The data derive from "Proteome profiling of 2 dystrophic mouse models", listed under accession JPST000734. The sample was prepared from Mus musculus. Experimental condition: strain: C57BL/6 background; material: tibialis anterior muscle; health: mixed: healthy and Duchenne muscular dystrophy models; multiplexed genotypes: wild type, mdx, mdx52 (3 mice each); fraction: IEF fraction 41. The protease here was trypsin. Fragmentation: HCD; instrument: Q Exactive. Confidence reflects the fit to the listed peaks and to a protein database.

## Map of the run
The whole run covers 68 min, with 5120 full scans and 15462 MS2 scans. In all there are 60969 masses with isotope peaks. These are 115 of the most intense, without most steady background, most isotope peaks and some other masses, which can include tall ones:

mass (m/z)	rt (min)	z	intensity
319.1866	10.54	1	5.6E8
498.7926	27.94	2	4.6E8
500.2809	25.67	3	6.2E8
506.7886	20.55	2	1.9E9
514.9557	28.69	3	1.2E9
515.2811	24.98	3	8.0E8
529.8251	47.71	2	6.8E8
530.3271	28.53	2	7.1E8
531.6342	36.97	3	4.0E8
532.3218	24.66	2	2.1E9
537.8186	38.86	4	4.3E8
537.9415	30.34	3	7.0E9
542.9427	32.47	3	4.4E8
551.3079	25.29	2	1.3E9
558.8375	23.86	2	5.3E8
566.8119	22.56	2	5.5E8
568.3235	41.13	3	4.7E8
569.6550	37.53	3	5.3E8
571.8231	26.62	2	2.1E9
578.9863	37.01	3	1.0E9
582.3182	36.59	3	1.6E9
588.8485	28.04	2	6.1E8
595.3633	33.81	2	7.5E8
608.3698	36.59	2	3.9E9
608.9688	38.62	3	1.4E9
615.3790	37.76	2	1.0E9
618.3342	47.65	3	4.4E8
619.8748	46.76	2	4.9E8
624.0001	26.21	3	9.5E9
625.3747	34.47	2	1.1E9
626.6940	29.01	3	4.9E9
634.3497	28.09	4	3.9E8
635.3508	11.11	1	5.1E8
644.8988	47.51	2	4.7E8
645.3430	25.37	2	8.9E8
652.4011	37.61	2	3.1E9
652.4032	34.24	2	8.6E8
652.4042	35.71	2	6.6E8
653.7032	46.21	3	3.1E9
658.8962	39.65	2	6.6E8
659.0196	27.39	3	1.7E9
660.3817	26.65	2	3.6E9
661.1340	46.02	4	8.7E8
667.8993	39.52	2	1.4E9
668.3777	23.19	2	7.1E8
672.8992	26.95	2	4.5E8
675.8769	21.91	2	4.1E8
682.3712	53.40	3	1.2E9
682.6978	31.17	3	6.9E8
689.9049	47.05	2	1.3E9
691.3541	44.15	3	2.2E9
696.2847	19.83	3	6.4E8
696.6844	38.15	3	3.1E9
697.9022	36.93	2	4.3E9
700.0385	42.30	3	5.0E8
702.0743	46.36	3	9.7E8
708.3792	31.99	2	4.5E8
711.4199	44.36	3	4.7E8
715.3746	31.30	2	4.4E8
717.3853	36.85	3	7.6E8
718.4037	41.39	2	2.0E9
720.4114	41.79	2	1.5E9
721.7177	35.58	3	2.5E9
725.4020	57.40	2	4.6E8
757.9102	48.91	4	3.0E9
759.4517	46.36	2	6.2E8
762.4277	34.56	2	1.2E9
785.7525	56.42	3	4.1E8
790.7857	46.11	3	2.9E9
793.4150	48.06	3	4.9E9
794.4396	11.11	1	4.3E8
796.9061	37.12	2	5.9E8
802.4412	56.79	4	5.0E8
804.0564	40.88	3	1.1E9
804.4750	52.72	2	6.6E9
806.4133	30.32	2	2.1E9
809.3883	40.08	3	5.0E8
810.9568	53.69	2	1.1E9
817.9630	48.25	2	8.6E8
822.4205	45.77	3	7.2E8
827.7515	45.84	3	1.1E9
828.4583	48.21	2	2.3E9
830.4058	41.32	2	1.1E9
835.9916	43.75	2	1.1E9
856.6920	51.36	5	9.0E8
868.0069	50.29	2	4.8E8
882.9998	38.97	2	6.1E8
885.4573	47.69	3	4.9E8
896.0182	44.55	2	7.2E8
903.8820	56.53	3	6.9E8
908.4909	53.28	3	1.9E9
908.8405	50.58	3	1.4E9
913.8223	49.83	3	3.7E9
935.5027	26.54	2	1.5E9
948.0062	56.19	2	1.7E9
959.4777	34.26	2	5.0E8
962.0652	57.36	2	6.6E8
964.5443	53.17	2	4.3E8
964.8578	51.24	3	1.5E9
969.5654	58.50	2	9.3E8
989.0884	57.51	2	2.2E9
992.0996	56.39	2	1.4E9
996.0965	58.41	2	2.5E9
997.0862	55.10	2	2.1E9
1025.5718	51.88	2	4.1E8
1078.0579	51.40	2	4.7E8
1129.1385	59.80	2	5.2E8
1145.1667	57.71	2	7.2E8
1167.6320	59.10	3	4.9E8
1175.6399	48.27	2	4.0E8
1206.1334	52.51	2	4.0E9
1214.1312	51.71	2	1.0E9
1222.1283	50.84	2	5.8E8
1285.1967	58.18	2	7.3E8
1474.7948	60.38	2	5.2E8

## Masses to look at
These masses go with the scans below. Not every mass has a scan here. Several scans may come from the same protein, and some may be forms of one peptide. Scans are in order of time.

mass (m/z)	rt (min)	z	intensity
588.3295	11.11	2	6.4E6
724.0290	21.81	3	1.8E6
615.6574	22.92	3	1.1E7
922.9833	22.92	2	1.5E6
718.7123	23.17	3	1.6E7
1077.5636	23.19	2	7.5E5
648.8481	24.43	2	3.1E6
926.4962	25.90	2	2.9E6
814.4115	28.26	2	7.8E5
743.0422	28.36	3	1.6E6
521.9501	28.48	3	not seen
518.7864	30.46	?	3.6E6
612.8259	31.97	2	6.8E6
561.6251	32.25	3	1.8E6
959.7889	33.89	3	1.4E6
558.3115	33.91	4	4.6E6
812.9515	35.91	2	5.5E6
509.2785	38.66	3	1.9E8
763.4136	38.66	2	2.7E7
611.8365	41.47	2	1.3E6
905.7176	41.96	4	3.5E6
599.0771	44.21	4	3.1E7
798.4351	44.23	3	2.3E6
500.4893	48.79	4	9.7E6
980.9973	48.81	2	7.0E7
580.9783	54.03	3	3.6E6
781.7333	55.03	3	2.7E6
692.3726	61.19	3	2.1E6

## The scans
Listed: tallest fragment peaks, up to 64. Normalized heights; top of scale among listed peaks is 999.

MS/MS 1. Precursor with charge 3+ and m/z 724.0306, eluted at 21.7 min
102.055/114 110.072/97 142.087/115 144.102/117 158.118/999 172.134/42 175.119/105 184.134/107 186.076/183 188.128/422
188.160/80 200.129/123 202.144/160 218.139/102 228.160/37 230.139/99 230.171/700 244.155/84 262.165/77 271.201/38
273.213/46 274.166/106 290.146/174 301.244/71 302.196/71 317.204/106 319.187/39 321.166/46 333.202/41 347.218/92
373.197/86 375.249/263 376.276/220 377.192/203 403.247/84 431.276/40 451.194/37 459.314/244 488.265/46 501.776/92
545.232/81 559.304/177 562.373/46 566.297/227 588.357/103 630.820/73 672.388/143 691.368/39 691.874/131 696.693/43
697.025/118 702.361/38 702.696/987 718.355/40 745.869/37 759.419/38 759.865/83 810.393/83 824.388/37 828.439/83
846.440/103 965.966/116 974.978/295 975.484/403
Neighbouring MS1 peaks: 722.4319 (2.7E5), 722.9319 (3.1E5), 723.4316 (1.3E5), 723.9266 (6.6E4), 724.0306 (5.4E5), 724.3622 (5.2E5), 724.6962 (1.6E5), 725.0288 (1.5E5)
Top hit: (+229.16)-SNGALSSEEREEEM(+15.99)K(+229.16), almost certain, 99%
Protein: ELKS/Rab6-interacting/CAST family member 1 (Erc1, Q99MI1)
Marked peaks: 702.696 prec-CH4SO^3, 230.171 cleaved tag, 459.314 y2-CH4SO, 376.276 y1, 559.304 b4, 672.388 b5, 102.055 imm. E, 317.204 b1, 588.357 y3-CH4SO, 846.440 y5-CH4SO, 403.247 a2, 828.439 b7-H2O, 759.865 b12^2, 630.820 b10^2, 488.265 b3, 718.355 prec-NH3^3, 759.419 b6, 824.388 b13^2

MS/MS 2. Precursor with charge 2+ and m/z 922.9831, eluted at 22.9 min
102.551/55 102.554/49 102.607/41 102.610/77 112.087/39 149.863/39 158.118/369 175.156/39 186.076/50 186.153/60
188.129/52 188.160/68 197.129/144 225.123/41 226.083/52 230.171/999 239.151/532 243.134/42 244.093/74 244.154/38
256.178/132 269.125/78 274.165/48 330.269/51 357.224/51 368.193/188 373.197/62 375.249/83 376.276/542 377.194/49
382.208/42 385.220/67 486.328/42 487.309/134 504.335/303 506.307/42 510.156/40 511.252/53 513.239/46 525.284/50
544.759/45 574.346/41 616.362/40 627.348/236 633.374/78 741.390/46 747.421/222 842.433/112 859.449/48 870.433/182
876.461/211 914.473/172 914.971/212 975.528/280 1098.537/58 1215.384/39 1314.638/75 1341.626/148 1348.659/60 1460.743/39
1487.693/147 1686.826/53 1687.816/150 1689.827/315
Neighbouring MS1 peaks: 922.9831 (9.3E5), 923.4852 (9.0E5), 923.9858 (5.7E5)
Top hit: VRELENEVENEQK(+229.16), almost certain, 99%
Protein: Myosin-4 (Myh4, Q5SX39)
Marked peaks: 230.171 cleaved tag, 376.276 y1, 239.151 b2-NH3, 504.335 y2, 975.528 y6, 627.348 b5, 747.421 y4, 914.971 prec-NH3^2 isotope, 876.461 y5, 368.193 b3-NH3, 870.433 b7, 914.473 prec-NH3^2, 1341.626 b11, 487.309 y2-NH3, 256.178 b2, 842.433 a7, 633.374 y3, 244.093 EN internal, 385.220 b3, 1098.537 b9, 226.083 EN-H2O internal, 357.224 a3, 741.390 b6, 486.328 y2-H2O, 243.134 EL internal, 225.123 EL-H2O internal, 112.087 imm. R-NH3, 1460.743 y10

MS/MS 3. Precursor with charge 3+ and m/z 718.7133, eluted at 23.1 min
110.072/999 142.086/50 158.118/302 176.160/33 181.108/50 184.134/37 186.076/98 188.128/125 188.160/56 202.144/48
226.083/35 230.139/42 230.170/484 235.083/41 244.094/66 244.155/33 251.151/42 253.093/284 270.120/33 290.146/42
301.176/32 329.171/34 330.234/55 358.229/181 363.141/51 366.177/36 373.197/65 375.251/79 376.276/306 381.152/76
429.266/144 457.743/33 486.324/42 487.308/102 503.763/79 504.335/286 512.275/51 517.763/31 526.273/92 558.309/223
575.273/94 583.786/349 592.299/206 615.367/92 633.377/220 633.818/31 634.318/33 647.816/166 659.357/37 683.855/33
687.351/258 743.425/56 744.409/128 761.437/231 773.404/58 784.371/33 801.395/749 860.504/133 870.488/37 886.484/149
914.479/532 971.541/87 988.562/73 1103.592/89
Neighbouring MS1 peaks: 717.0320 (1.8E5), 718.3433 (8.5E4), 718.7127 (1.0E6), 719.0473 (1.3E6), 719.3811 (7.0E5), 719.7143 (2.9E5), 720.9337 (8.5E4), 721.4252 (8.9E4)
Top hit: (+229.16)-QAEENLHDQVQEQK(+229.16), almost certain, 99%
Protein: Early endosome antigen 1 (Eea1, Q8BL66)
Marked peaks: 110.072 imm. H, 801.395 b5, 914.479 b6, 230.170 cleaved tag, 583.786 b8^2, 376.276 y1, 504.335 y2, 253.093 HD internal, 687.351 b4, 761.437 y4, 558.309 b3, 633.377 y3, 358.229 b1, 647.816 b9^2, 886.484 a6, 429.266 b2, 860.504 y5, 744.409 y4-NH3, 487.308 y2-NH3, 575.273 b8-NH3^2, 526.273 b7^2, 615.367 y3-H2O, 1103.592 y7, 971.541 y6-NH3, 381.152 HDQ internal, 988.562 y6, 244.094 EN internal, 773.404 a5, 743.425 y4-H2O, 330.234 a1, 486.324 y2-H2O, 251.151 LH internal, 659.357 a4, 366.177 LHD internal, 226.083 EN-H2O internal, 244.155 y2-NH3^2, 784.371 b5-NH3, 517.763 b7-NH3^2

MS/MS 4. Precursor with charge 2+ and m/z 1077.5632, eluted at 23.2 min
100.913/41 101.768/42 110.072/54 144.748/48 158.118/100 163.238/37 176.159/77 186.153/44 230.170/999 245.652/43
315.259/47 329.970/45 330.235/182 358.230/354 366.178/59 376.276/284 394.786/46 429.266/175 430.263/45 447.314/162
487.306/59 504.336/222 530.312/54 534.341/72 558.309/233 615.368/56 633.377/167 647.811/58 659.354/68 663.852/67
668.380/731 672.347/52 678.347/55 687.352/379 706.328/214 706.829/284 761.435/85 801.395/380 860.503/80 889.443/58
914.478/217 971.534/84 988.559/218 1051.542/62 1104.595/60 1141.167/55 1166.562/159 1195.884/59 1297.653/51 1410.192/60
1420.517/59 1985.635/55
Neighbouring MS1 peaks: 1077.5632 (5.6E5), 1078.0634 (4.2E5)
Same neutral mass as scan 3, in a different charge state and at about the same time. Recurring here: scan 3's b6, b9^2, y1, y2, y3, y4, y5 and y6.
Top hit: (+229.16)-QAEENLHDQVQEQK(+229.16), almost certain, 99%
Protein: Early endosome antigen 1 (Eea1, Q8BL66)
Marked peaks: 230.170 cleaved tag, 801.395 b5, 687.352 b4, 358.230 b1, 376.276 y1, 558.309 b3, 504.336 y2, 988.559 y6, 914.478 b6, 330.235 a1, 429.266 b2, 633.377 y3, 1166.562 b8, 761.435 y4, 971.534 y6-NH3, 860.503 y5, 659.354 a4, 1051.542 b7, 487.306 y2-NH3, 366.178 LHD internal, 647.811 b9^2, 615.368 y3-H2O, 530.312 a3, 110.072 imm. H

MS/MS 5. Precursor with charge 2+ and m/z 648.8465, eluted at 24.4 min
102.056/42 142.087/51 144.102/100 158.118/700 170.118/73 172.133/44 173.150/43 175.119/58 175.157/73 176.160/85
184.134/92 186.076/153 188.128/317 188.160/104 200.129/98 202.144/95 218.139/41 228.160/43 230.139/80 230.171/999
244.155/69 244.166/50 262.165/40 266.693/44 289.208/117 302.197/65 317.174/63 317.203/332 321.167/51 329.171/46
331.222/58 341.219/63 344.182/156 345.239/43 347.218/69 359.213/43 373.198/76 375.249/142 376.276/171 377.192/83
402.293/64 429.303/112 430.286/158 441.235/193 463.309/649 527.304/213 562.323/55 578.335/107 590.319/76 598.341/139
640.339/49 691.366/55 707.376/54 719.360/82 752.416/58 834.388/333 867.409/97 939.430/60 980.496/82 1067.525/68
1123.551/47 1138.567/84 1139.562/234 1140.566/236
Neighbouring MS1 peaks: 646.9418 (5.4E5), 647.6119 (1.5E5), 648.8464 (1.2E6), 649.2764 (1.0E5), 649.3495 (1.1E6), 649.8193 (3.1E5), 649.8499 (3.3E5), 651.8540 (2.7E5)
Top hit: (+229.16)-SLC(+57.02)EDSK(+229.16), almost certain, 99%
Protein: Microtubule-actin cross-linking factor 1, isoforms 1/2/3/4 (Macf1, Q9QXZ0)
Marked peaks: 230.171 cleaved tag, 463.309 y2, 834.388 b5, 317.203 b1, 376.276 y1, 430.286 b2, 289.208 a1, 578.335 y3, 867.409 y5, 980.496 y6, 719.360 b4, 590.319 b3, 402.293 a2, 562.323 a3, 691.366 a4, 707.376 y4, 640.339 prec-NH3^2, 102.056 imm. E

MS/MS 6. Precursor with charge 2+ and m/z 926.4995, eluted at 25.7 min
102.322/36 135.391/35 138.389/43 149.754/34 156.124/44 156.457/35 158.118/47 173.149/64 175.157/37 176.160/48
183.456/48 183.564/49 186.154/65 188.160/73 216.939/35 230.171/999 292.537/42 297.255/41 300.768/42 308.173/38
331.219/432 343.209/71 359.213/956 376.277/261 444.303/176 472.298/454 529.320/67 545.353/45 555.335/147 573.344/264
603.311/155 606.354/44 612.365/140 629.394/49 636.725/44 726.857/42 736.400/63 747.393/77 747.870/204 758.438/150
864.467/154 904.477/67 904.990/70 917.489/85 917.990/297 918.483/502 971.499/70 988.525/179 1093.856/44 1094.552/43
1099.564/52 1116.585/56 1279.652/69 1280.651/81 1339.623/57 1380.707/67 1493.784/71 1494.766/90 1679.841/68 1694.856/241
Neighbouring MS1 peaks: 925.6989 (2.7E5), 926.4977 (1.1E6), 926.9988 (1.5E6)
Top hit: (+229.16)-ELTYQTEED(-18.01)RK(+229.16), highly likely, 90%
Protein: Myosin-4 (Myh4, Q5SX39) (or a close relative)
Marked peaks: 230.171 cleaved tag, 359.213 b1, 472.298 b2, 331.219 a1, 917.990 prec-NH3^2, 573.344 b3, 376.277 y1, 988.525 y6, 444.303 a2, 864.467 b5, 758.438 y4, 555.335 b3-H2O, 612.365 y3-NH3, 917.489 prec-H2O^2, 1280.651 y8 isotope, 747.393 y10^2, 1493.784 y10, 971.499 y6-NH3, 1279.652 y8, 1380.707 y9, 736.400 b4, 1116.585 y7, 1099.564 y7-NH3, 629.394 y3, 545.353 a3, 1094.552 b7

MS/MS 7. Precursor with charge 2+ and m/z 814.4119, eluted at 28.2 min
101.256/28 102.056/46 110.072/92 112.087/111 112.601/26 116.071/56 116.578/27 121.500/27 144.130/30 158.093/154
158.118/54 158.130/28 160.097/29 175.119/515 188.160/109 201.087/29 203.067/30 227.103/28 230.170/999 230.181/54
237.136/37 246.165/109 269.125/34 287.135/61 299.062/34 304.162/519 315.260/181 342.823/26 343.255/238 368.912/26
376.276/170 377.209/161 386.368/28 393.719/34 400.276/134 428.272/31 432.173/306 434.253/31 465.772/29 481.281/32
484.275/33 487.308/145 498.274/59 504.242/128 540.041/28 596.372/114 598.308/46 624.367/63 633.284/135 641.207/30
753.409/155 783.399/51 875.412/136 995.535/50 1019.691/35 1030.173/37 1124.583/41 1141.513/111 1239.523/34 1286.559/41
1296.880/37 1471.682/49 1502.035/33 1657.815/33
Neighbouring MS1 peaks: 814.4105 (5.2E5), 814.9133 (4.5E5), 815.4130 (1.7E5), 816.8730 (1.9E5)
Top hit: no reliable match

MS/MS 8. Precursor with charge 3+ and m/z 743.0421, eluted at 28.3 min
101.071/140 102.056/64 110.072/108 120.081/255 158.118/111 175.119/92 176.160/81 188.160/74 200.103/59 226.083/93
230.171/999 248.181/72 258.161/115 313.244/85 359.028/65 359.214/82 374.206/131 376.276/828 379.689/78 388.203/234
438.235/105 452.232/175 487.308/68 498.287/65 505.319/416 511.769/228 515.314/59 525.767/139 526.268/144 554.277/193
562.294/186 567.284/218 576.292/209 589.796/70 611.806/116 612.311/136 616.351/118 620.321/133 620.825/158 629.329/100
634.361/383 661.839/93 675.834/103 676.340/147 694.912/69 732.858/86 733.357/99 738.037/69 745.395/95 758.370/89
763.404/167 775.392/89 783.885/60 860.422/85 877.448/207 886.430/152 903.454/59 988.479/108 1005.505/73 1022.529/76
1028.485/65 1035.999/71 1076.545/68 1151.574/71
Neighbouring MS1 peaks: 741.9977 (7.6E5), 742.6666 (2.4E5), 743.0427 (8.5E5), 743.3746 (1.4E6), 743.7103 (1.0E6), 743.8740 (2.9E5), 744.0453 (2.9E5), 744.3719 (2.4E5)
Top hit: (+229.16)-ERMEQFTAQNEEEK(+229.16), almost certain, 99%
Protein: Synaptopodin-2 (Synpo2, Q91YE8)
Marked peaks: 230.171 cleaved tag, 376.276 y1, 505.319 y2, 634.361 y3, 120.081 imm. F, 388.203 b4^2, 567.284 b7-H2O^2, 576.292 b7^2, 877.448 y5, 452.232 b5^2, 763.404 y4, 886.430 b5-NH3, 676.340 b9^2 isotope, 526.268 b6^2 isotope, 101.071 imm. Q, 525.767 b6^2, 612.311 b8^2 isotope, 616.351 y3-H2O, 611.806 b8^2, 258.161 b2^2, 988.479 y6-NH3, 675.834 b9^2, 629.329 b3-NH3, 733.357 b10^2 isotope, 745.395 y4-H2O, 775.392 b4, 758.370 b4-NH3, 732.858 b10^2, 860.422 y5-NH3, 359.214 b1, 379.689 b4-NH3^2, 1005.505 y6, 1151.574 b7, 487.308 y2-H2O, 1076.545 y7, 498.287 b2-NH3, 102.056 imm. E, 515.314 b2, 200.103 AQ internal, 903.454 b5

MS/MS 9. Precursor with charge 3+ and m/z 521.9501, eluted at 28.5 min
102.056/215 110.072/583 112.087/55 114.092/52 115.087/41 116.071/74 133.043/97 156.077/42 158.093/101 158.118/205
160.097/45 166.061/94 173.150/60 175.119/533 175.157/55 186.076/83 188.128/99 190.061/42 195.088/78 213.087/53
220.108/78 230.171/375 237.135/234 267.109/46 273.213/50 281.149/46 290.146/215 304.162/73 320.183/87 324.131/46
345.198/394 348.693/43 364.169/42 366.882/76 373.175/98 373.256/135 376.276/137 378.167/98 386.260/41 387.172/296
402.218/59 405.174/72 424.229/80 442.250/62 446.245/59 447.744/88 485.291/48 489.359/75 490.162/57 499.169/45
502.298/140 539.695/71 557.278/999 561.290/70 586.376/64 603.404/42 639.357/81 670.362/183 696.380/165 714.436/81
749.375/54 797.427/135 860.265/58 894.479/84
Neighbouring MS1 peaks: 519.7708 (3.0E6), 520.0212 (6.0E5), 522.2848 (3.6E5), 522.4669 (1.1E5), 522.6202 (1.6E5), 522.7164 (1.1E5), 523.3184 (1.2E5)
Top hit: (+229.16)-DPDLPTGHEVVR, almost certain, 99%
Protein: ATP-binding cassette sub-family A member 7 (Abca7, Q91V24)
Marked peaks: 557.278 b3, 110.072 imm. H, 175.119 y1, 345.198 b1, 230.171 cleaved tag, 102.056 imm. E, 670.362 b4, 696.380 y6, 502.298 y4, 797.427 y7, 373.256 y3, 158.093 y1-NH3, 447.744 y8^2, 320.183 y5^2, 894.479 y8, 639.357 y5, 195.088 GH internal, 442.250 b2, 112.087 imm. R-NH3, 213.087 PD internal, 267.109 HE internal, 324.131 GHE internal, 348.693 y6^2

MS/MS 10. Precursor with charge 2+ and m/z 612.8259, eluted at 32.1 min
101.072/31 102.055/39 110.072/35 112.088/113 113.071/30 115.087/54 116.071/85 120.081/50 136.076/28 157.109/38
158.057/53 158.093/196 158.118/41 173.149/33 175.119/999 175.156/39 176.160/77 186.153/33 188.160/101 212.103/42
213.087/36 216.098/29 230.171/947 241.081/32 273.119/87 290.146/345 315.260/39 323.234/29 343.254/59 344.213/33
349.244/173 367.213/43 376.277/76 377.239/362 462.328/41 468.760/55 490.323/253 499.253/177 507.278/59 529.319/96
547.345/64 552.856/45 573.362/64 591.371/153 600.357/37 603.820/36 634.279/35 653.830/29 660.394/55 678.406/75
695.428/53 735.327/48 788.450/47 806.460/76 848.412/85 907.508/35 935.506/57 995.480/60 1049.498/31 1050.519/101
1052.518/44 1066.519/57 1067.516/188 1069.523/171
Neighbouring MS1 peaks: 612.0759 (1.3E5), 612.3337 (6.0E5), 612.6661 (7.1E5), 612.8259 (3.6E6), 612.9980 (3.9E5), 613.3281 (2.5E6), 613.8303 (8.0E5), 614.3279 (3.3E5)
Top hit: (+229.16)-FLTSQEDR, almost certain, 99%
Protein: Collagen alpha-3(VI) chain (Col6a3, E9PWQ3)
Marked peaks: 175.119 y1, 230.171 cleaved tag, 377.239 b1, 290.146 y2, 490.323 b2, 158.093 y1-NH3, 349.244 a1, 591.371 b3, 112.088 imm. R-NH3, 273.119 y2-NH3, 848.412 y7, 806.460 b5, 678.406 b4, 573.362 b3-H2O, 935.506 b6, 660.394 b4-H2O, 120.081 imm. F, 735.327 y6, 788.450 b5-H2O, 462.328 a2, 102.055 imm. E, 157.109 y1-H2O, 603.820 prec-H2O^2, 634.279 y5, 907.508 a6, 101.072 imm. Q, 216.098 SQ internal

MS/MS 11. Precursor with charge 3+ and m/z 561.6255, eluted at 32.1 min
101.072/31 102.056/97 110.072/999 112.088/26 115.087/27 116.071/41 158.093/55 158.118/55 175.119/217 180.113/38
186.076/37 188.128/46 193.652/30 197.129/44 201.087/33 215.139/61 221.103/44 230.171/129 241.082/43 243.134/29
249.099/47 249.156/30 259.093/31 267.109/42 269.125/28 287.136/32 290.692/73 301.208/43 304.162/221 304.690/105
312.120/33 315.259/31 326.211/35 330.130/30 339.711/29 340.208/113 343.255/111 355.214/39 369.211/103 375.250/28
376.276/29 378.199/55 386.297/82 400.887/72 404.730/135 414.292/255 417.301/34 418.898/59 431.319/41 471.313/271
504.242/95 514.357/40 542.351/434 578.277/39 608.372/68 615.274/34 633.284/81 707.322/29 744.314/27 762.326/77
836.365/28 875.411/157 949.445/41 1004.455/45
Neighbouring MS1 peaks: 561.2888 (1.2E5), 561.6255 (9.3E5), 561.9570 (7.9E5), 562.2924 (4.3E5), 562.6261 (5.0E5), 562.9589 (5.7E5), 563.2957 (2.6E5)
Top hit: (+229.16)-IQHELEEAEERA, less likely, 15%; alternatively (+229.16)-LQHELEEAEERA, less likely, 15%; alternatively another sequence or form, more likely than not, 70%
The I/L forms fit the peaks equally well.
Protein: Myosin-4 (Myh4, Q5SX39) (or a close relative), if the peptide is right
Marked peaks (top candidate): 110.072 imm. H, 471.313 b2, 230.171 cleaved tag, 343.255 b1, 304.690 b3^2, 369.211 b4^2, 102.056 imm. E, 504.242 y4, 608.372 b3, 312.120 EEA-H2O internal, 315.259 a1, 101.072 imm. Q, 330.130 EEA internal, 112.088 imm. R-NH3

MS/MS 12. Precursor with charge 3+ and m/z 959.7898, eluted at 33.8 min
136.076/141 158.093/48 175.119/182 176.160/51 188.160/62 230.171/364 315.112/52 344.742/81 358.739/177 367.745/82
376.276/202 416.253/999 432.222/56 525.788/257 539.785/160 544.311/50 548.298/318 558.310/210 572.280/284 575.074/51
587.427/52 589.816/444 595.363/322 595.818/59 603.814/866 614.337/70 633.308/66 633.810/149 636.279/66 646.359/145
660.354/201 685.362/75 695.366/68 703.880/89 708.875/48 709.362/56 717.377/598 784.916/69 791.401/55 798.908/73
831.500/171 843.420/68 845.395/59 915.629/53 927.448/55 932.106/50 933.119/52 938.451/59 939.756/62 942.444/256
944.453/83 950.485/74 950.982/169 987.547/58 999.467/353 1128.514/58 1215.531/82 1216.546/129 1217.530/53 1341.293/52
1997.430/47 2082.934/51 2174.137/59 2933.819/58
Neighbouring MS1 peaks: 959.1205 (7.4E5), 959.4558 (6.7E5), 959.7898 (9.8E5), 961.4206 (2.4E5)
Top hit: (+229.16)-K(+229.16)EDSC(+57.02)QLNYSEGPC(+57.02)LGM(+15.99)QER via the M+2 peak, almost certain, 98%
Protein: Protein AMBP (Ambp, Q07456)
Marked peaks: 416.253 b3^2, 603.814 b6^2, 717.377 b8^2, 230.171 cleaved tag, 999.467 y9-CH4SO, 572.280 y5-CH4SO, 942.444 y8-CH4SO, 660.354 b7^2, 175.119 y1, 358.739 b2^2, 831.500 b3, 539.785 b5^2, 136.076 imm. Y, 685.362 y6-CH4SO, 798.908 b9^2, 636.279 y5, 845.395 y7-CH4SO, 1128.514 y10-CH4SO, 432.222 y3, 315.112 GPC(+57.02) internal, 587.427 b1, 158.093 y1-NH3

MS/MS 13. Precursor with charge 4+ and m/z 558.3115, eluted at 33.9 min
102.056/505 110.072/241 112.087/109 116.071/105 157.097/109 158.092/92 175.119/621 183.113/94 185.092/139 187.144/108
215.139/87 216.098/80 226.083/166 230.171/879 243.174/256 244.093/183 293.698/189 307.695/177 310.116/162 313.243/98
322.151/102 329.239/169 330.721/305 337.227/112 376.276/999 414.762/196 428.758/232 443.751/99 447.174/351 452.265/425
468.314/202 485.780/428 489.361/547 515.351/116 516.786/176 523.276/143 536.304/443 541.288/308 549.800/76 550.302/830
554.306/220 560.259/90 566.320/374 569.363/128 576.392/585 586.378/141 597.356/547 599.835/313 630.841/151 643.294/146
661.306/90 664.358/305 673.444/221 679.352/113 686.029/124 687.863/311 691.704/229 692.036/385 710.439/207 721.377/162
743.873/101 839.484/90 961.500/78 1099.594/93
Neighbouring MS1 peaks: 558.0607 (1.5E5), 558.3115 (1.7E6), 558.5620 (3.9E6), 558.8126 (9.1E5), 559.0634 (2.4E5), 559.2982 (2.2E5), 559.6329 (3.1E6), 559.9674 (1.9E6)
Top hit: (+229.16)-VRELENEVENEQK(+229.16)R, almost certain, 99%
Protein: Myosin-4 (Myh4, Q5SX39)
Marked peaks: 230.171 cleaved tag, 550.302 b7^2, 175.119 y1, 597.356 b3-NH3, 102.056 imm. E, 485.780 b6^2, 452.265 y5^2, 566.320 y7^2, 599.835 b8^2, 687.863 y9^2, 330.721 y3^2, 664.358 b9^2, 243.174 b2^2, 428.758 b5^2, 710.439 b4-NH3, 468.314 b2-NH3, 244.093 EN internal, 307.695 b3^2, 516.786 y6^2, 329.239 b1, 226.083 EN-H2O internal, 721.377 b10^2, 630.841 y8^2, 515.351 y2-NH3, 679.352 y9-NH3^2, 112.087 imm. R-NH3, 743.873 y10-NH3^2, 443.751 y5-NH3^2, 1099.594 b7, 158.092 y1-NH3, 839.484 b5-NH3, 216.098 EN-CO internal

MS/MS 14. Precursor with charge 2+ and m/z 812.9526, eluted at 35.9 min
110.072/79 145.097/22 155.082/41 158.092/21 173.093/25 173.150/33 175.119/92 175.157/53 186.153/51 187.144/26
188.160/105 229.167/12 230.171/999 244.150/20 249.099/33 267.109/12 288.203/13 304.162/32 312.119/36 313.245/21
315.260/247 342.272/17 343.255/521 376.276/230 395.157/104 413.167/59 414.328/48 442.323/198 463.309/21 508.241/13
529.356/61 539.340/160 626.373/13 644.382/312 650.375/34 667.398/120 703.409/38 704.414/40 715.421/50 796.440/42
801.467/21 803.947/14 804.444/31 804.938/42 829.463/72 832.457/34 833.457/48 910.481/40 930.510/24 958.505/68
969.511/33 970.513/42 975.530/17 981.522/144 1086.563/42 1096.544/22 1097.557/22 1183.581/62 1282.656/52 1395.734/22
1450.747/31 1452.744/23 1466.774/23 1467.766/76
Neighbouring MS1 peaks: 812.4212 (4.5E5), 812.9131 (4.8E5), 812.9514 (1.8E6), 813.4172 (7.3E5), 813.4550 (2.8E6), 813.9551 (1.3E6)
Top hit: (+229.16)-LVSDANEQYK(+229.16), almost certain, 99%
Protein: Microtubule-actin cross-linking factor 1, isoforms 1/2/3/4 (Macf1, Q9QXZ0)
Marked peaks: 230.171 cleaved tag, 343.255 b1, 644.382 b4, 315.260 a1, 376.276 y1, 442.323 b2, 539.340 y2, 981.522 y6, 667.398 y3, 829.463 b6, 958.505 b7, 1183.581 y8, 529.356 b3, 1282.656 y9, 715.421 b5, 414.328 a2, 1086.563 b8, 796.440 y4, 910.481 y5, 650.375 y3-NH3, 804.444 prec-NH3^2, 930.510 a7, 1097.557 y7 isotope, 1096.544 y7, 801.467 a6, 803.947 prec-H2O^2, 626.373 b4-H2O

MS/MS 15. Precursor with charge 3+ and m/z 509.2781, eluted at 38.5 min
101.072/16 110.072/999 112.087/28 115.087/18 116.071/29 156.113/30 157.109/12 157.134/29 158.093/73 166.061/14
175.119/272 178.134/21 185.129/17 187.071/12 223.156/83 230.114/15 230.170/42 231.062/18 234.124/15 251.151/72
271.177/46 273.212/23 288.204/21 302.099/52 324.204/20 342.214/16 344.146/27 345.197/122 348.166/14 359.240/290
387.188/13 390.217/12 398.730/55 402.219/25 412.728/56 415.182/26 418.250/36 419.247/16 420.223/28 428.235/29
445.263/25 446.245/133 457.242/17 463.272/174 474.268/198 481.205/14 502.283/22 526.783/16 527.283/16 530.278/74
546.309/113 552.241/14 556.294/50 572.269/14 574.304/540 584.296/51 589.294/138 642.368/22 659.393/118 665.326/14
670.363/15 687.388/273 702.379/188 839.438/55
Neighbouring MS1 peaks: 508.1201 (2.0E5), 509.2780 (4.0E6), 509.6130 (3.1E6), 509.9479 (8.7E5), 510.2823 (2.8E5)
Top hit: (+229.16)-DTQLHLDDALR, almost certain, 99%
Protein: Myosin-4 (Myh4, Q5SX39) (or a close relative)
Marked peaks: 110.072 imm. H, 574.304 b3, 359.240 y3, 687.388 b4, 175.119 y1, 474.268 y4, 702.379 y6, 589.294 y5, 446.245 b2, 345.197 b1, 659.393 a4, 546.309 a3, 223.156 LH-CO internal, 158.093 y1-NH3, 251.151 LH internal, 412.728 b5^2, 839.438 y7, 302.099 DDA internal, 584.296 b8^2, 556.294 b3-H2O, 271.177 y2-NH3, 230.170 cleaved tag, 418.250 a2, 428.235 b2-H2O, 157.134 AL-CO internal, 420.223 y7^2, 112.087 imm. R-NH3, 344.146 LDD internal, 415.182 LDDA internal, 288.204 y2, 231.062 DD internal, 457.242 y4-NH3, 185.129 AL internal, 527.283 b7^2 isotope, 101.072 imm. Q, 526.783 b7^2, 342.214 y3-NH3, 230.114 TQ internal, 670.363 b4-NH3, 481.205 HLDD internal, 572.269 y5-NH3, 187.071 DA internal, 157.109 y1-H2O

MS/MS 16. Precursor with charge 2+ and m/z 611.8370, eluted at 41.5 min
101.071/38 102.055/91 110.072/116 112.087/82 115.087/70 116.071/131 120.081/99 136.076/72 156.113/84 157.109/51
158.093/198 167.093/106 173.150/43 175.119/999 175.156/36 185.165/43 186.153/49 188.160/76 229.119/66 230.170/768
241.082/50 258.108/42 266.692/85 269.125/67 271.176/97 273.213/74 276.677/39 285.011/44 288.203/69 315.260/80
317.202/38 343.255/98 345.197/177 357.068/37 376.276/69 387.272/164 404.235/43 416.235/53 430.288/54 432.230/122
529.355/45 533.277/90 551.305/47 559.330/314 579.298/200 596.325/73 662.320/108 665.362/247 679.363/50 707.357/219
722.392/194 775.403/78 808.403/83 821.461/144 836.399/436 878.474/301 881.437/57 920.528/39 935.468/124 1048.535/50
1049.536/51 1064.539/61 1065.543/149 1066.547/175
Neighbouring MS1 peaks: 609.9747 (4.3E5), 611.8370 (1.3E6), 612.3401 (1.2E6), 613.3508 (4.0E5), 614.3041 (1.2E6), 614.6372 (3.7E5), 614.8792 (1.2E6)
Top hit: (+229.16)-DSFQEVLR, almost certain, 99%
Protein: Collagen alpha-3(VI) chain (Col6a3, E9PWQ3)
Marked peaks: 175.119 y1, 230.170 cleaved tag, 836.399 b5, 878.474 y7, 707.357 b4, 579.298 b3, 158.093 y1-NH3, 345.197 b1, 387.272 y3, 935.468 b6, 432.230 b2, 120.081 imm. F, 271.176 y2-NH3, 102.055 imm. E, 808.403 a5, 112.087 imm. R-NH3, 288.203 y2, 229.119 EV internal, 157.109 y1-H2O, 679.363 a4, 551.305 a3, 404.235 a2, 258.108 QE internal, 101.071 imm. Q, 317.202 a1

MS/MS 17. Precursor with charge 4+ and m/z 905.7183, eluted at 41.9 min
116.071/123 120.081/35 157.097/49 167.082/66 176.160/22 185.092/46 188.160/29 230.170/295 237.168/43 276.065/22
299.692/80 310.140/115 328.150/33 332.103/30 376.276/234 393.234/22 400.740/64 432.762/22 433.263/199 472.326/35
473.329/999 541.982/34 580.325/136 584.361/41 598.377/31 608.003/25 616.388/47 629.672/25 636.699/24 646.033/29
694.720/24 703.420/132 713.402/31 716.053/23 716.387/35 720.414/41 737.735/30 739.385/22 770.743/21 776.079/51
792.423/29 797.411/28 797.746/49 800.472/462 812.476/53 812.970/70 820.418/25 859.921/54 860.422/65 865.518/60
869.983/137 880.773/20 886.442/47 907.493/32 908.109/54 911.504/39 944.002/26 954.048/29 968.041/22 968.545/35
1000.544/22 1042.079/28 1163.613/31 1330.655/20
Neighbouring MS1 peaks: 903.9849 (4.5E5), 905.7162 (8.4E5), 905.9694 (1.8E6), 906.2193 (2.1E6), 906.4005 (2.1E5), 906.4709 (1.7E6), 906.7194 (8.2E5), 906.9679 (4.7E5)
Top hit: (+229.16)-YK(+229.16)DSAQK(+229.16)DDM(+15.99)IFEDC(+57.02)GNVPSE(+14.02)PK(+229.16), highly likely, 90%
Protein: Sodium/potassium-transporting ATPase subunit beta-1 (Atp1b1, P14094)
Marked peaks: 473.329 y2, 800.472 y5, 230.170 cleaved tag, 376.276 y1, 433.263 b3^2, 869.983 b9^2, 580.325 b9^3, 703.420 y4, 310.140 PSE(+14.02)-H2O internal, 299.692 y3-H2O^2, 812.970 b8^2 isotope, 167.082 PS-H2O internal, 400.740 y5^2, 865.518 b3, 812.476 b8^2, 797.746 b14^3 isotope, 157.097 PS-CO internal, 616.388 y3, 185.092 PS internal, 237.168 y2^2, 716.387 b12^3 isotope, 120.081 imm. F, 541.982 b8^3, 328.150 PSE(+14.02) internal, 598.377 y3-H2O, 332.103 C(+57.02)GN internal, 797.411 b14^3, 716.053 b12^3, 393.234 b1, 276.065 DC(+57.02) internal

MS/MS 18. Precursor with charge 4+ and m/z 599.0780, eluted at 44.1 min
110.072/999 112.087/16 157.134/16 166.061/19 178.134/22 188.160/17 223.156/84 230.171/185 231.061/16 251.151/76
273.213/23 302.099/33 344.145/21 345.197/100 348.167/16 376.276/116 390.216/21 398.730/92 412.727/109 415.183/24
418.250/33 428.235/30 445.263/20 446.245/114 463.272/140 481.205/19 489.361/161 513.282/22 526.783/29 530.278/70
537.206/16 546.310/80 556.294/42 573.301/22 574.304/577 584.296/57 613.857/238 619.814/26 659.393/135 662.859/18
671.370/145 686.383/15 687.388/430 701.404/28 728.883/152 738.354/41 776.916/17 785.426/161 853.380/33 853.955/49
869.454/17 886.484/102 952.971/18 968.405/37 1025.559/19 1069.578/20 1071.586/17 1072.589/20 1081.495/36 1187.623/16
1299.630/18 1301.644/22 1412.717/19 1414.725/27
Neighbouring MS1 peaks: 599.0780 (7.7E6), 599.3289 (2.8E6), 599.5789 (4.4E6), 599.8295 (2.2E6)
Top hit: (+229.16)-DTQLHLDDALRGQDD(-18.01)LK(+229.16), about even, 45%; alternatively (+229.16)-DTQLHLDDALRGQD(-18.01)DLK(+229.16), about even, 45%
Localization is not certain.
Protein: Myosin-4 (Myh4, Q5SX39)
Marked peaks (top candidate): 110.072 imm. H, 574.304 b3, 687.388 b4, 613.857 y9^2, 230.171 cleaved tag, 489.361 y2, 785.426 y12^2, 728.883 y11^2, 671.370 y10^2, 659.393 a4, 376.276 y1, 446.245 b2, 412.727 b5^2, 886.484 y6, 345.197 b1, 223.156 LH-CO internal, 546.310 a3, 251.151 LH internal, 584.296 b8^2, 853.955 y13^2, 556.294 b3-H2O, 418.250 a2, 302.099 DDA internal, 428.235 b2-H2O, 526.783 b7^2, 701.404 y4, 619.814 b9^2, 415.183 LDDA internal, 513.282 y7-NH3^2, 344.145 LDD internal, 1025.559 y7-NH3, 481.205 HLDD internal, 952.971 b15^2, 662.859 y10-NH3^2, 776.916 y12-NH3^2, 869.454 y6-NH3, 231.061 DD internal, 112.087 imm. R-NH3

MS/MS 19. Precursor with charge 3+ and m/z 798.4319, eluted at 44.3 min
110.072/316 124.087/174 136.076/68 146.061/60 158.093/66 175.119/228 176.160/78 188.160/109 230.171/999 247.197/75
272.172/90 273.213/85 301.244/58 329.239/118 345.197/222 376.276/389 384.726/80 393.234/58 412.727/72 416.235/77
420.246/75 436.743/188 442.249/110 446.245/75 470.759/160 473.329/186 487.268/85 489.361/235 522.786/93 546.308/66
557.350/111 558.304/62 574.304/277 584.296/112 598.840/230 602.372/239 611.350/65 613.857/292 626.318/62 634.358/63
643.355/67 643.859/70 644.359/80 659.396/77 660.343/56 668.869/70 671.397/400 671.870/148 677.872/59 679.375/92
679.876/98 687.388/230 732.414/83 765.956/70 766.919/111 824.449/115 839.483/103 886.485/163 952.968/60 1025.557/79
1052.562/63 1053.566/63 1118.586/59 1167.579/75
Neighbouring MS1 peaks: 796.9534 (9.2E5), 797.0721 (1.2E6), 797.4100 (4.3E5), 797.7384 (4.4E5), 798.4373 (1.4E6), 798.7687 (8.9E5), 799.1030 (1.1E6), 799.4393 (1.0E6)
Top hit: (+229.16)-DTQLHLDDALRGQDD(-18.01)LK(+229.16), about even, 45%; alternatively (+229.16)-DTQLHLDDALRGQD(-18.01)DLK(+229.16), about even, 40%
Localization is not certain.
Protein: Myosin-4 (Myh4, Q5SX39)
Marked peaks (top candidate): 230.171 cleaved tag, 376.276 y1, 110.072 imm. H, 613.857 y9^2, 574.304 b3, 489.361 y2, 687.388 b4, 345.197 b1, 886.485 y6, 824.449 b5, 584.296 b8^2, 1025.557 y7-NH3, 659.396 a4, 446.245 b2, 1167.579 b8, 412.727 b5^2, 546.308 a3, 1053.566 b7 isotope, 1052.562 b7, 952.968 b15^2

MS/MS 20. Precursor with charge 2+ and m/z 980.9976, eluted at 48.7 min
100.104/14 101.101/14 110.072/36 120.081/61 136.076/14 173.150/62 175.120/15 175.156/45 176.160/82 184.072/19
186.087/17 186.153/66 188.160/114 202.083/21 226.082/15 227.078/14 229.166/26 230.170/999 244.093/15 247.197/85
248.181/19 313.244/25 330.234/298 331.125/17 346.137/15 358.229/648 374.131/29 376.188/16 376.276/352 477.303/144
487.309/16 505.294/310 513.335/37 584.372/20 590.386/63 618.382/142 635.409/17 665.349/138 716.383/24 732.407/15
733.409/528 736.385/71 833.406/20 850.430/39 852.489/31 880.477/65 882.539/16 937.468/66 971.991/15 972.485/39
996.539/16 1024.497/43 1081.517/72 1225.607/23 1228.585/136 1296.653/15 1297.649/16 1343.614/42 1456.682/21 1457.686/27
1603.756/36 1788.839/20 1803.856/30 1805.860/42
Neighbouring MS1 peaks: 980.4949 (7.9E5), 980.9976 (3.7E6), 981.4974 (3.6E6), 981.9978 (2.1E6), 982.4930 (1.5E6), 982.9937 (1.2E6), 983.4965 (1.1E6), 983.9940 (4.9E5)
Top hit: (+229.16)-QFLDFGSSNAC(+57.02)EK(+229.16), almost certain, 99%
Protein: [Pyruvate dehydrogenase (acetyl-transferring)] kinase isozyme 2, mitochondrial (Pdk2, Q9JK42)
Marked peaks: 230.170 cleaved tag, 358.229 b1, 733.409 b4, 376.276 y1, 505.294 b2, 330.234 a1, 477.303 a2, 618.382 b3, 665.349 y3, 1228.585 y9, 1081.517 y8, 736.385 y4, 937.468 y6, 880.477 b5, 590.386 a3, 120.081 imm. F, 1024.497 y7, 1343.614 y10, 850.430 y5, 972.485 prec-NH3^2, 1603.756 y12, 852.489 a5, 1457.686 b11 isotope, 716.383 b4-NH3, 1225.607 b9, 1456.682 b11, 202.083 SN internal, 833.406 y5-NH3, 184.072 SN-H2O internal, 186.087 NA internal, 487.309 y2-H2O, 1297.649 b10 isotope, 376.188 FLD internal, 346.137 GSSN internal, 1296.653 b10, 971.991 prec-H2O^2

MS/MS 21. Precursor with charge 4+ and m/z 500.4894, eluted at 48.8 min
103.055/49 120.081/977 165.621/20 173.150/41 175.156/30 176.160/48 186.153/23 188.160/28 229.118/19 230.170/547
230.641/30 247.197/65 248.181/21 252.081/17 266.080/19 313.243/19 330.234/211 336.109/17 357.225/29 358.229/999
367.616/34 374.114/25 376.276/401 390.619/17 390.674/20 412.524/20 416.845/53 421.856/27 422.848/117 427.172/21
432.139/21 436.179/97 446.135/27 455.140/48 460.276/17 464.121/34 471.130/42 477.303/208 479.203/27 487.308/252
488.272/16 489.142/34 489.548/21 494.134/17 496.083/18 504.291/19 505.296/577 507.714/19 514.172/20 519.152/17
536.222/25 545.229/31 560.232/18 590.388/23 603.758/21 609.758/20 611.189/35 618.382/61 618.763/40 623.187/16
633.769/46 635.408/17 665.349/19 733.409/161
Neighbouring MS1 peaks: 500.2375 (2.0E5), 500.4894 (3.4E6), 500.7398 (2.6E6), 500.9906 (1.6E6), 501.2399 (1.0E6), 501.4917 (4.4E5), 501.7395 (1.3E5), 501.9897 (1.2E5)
Against scan 20, this peptide measures about 37.95 Da heavier. Recurring here: that scan's b1, b2, b3, b4 and y1.
Top hit: (+229.16)-QFLDFGSSNAC(+57.02)EK(+229.16), carrying a calcium ion in place of two protons (+37.947 Da) at an undetermined site, highly likely, 90%
Protein: [Pyruvate dehydrogenase (acetyl-transferring)] kinase isozyme 2, mitochondrial (Pdk2, Q9JK42)
Marked peaks: 358.229 b1, 120.081 imm. F, 505.296 b2, 230.170 cleaved tag, 376.276 y1, 330.234 a1, 477.303 a2, 733.409 b4, 436.179 y5-NH3^2, 618.382 b3, 633.769 y9^2, 479.203 y6-H2O^2, 590.388 a3, 229.118 LD internal, 560.232 y8^2, 488.272 b2-NH3

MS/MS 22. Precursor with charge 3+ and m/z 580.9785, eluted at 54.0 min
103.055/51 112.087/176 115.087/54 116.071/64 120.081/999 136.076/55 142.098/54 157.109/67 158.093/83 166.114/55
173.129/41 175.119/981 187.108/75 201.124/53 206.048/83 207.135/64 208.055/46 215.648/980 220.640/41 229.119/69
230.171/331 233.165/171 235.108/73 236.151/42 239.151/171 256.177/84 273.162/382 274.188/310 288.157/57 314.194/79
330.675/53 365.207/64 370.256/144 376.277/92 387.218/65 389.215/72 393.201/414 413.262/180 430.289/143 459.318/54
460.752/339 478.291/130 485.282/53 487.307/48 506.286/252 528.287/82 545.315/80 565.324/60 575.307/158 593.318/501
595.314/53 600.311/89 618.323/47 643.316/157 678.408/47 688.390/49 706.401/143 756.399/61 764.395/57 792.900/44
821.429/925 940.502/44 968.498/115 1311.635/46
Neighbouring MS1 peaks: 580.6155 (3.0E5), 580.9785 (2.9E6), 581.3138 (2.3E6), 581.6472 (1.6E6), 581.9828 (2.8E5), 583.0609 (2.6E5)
Top hit: (+229.16)-M(+31.99)LSLDFLDDVRR, highly likely, 90%
Protein: Signal peptidase complex catalytic subunit SEC11A (Sec11a, Q9R0P6)
Marked peaks: 120.081 imm. F, 175.119 y1, 215.648 y3^2, 821.429 b5, 593.318 b3, 393.201 b1, 273.162 y4^2, 460.752 y7^2, 230.171 cleaved tag, 506.286 b2, 413.262 y3-NH3, 112.087 imm. R-NH3, 575.307 prec-NH3^3, 643.316 y5-NH3, 706.401 b4, 430.289 y3, 478.291 a2, 968.498 b6, 256.177 VR internal, 158.093 y1-NH3, 528.287 y4-NH3, 545.315 y4, 314.194 y2-NH3, 229.119 LD internal, 157.109 y1-H2O, 387.218 y6^2, 365.207 a1, 207.135 y3-NH3^2, 756.399 y6-NH3, 565.324 a3, 166.114 y2^2, 201.124 LS internal, 330.675 y5^2, 688.390 b4-H2O, 678.408 a4, 618.323 y10^2, 1311.635 b9, 940.502 a6, 173.129 LS-CO internal

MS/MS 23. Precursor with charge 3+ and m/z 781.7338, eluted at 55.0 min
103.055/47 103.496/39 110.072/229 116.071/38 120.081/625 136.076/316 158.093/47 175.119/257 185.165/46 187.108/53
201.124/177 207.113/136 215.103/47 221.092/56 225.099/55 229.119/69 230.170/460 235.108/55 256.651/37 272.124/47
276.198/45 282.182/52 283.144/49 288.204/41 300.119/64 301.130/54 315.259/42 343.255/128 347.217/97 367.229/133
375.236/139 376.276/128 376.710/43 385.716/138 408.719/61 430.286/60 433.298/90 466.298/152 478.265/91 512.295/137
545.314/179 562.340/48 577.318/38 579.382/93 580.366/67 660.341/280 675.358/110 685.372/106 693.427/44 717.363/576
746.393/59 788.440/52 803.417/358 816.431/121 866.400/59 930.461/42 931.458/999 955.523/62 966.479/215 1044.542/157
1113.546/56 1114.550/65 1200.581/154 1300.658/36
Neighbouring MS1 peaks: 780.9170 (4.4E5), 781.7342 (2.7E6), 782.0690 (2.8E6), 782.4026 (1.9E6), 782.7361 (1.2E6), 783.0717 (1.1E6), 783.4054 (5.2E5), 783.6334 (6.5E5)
Top hit: (+229.16)-LSDDGVDLVSFYGAYHSLR, almost certain, 99%
Protein: Extracellular matrix protein 2 (Ecm2, Q5FW85)
Marked peaks: 931.458 b7, 120.081 imm. F, 717.363 b5, 230.170 cleaved tag, 803.417 y7, 136.076 imm. Y, 660.341 b4, 175.119 y1, 110.072 imm. H, 966.479 y8, 545.314 b3, 201.124 SL internal, 1044.542 b8, 1200.581 y10, 375.236 y3, 512.295 y4, 207.113 SF-CO internal, 343.255 b1, 816.431 b6, 675.358 y5, 229.119 DL internal, 1114.550 y9 isotope, 430.286 b2, 746.393 y6, 221.092 YG internal, 1113.546 y9, 235.108 SF internal, 225.099 HS internal, 301.130 YH internal, 187.108 VS internal, 788.440 a6, 272.124 DGV internal, 215.103 VD internal, 158.093 y1-NH3, 315.259 a1, 288.204 y2, 256.651 y4^2

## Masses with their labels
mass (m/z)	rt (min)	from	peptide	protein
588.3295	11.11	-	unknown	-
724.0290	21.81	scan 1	(+229.16)-SNGALSSEEREEEM(+15.99)K(+229.16)	Erc1
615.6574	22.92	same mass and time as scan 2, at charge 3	VRELENEVENEQK(+229.16)	Myh4
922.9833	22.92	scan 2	VRELENEVENEQK(+229.16)	Myh4
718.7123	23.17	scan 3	(+229.16)-QAEENLHDQVQEQK(+229.16)	Eea1
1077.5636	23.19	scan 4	(+229.16)-QAEENLHDQVQEQK(+229.16)	Eea1
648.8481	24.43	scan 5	(+229.16)-SLC(+57.02)EDSK(+229.16)	Macf1
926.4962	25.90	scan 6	(+229.16)-ELTYQTEED(-18.01)RK(+229.16)	Myh4 (or a close relative)
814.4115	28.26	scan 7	unknown	-
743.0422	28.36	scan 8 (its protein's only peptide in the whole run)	(+229.16)-ERMEQFTAQNEEEK(+229.16)	Synpo2 (rests on one peptide)
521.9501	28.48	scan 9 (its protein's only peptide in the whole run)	(+229.16)-DPDLPTGHEVVR	Abca7 (rests on one peptide)
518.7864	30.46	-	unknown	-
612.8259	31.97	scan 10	(+229.16)-FLTSQEDR	Col6a3
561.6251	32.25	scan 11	(+229.16)-IQHELEEAEERA (only a guess)	Myh4 (or a close relative), if the peptide is right
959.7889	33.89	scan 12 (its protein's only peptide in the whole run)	(+229.16)-K(+229.16)EDSC(+57.02)QLNYSEGPC(+57.02)LGM(+15.99)QER via the M+2 peak	Ambp (rests on one peptide)
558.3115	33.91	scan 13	(+229.16)-VRELENEVENEQK(+229.16)R	Myh4
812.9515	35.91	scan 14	(+229.16)-LVSDANEQYK(+229.16)	Macf1
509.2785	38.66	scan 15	(+229.16)-DTQLHLDDALR	Myh4 (or a close relative)
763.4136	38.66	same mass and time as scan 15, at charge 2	(+229.16)-DTQLHLDDALR	Myh4 (or a close relative)
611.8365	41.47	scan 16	(+229.16)-DSFQEVLR	Col6a3
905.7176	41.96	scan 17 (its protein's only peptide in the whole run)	(+229.16)-YK(+229.16)DSAQK(+229.16)DDM(+15.99)IFEDC(+57.02)GNVPSE(+14.02)PK(+229.16)	Atp1b1 (rests on one peptide)
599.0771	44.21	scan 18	(+229.16)-DTQLHLDDALRGQDD(-18.01)LK(+229.16) (site uncertain)	Myh4
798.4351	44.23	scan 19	(+229.16)-DTQLHLDDALRGQDD(-18.01)LK(+229.16) (site uncertain)	Myh4
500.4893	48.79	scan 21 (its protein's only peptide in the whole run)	(+229.16)-QFLDFGSSNAC(+57.02)EK(+229.16), carrying a calcium ion in place of two protons (+37.947 Da) at an undetermined site	Pdk2 (rests on one peptide)
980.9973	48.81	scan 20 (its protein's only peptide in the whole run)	(+229.16)-QFLDFGSSNAC(+57.02)EK(+229.16)	Pdk2 (rests on one peptide)
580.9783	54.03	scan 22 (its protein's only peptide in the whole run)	(+229.16)-M(+31.99)LSLDFLDDVRR	Sec11a (rests on one peptide)
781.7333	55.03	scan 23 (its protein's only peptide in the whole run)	(+229.16)-LSDDGVDLVSFYGAYHSLR	Ecm2 (rests on one peptide)
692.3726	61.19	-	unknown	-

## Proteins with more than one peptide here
- Scans 2, 6, 13, 15, 18 and 19: 5 peptides of Myosin-4 (Myh4, Q5SX39). These scans cover residues 1656-1672, 1823-1836 and 1853-1863 of its 1939 residues. 2 of the peptides could also come from a close relative. Scan 11 may belong here too.
- Scans 5 and 14: 2 peptides of Microtubule-actin cross-linking factor 1, isoforms 1/2/3/4 (Macf1, Q9QXZ0). These scans cover residues 3178-3184 and 5603-5612 of its 7354 residues.
- Scans 10 and 16: 2 peptides of Collagen alpha-3(VI) chain (Col6a3, E9PWQ3). These scans cover residues 1650-1657 and 2539-2546 of its 3284 residues.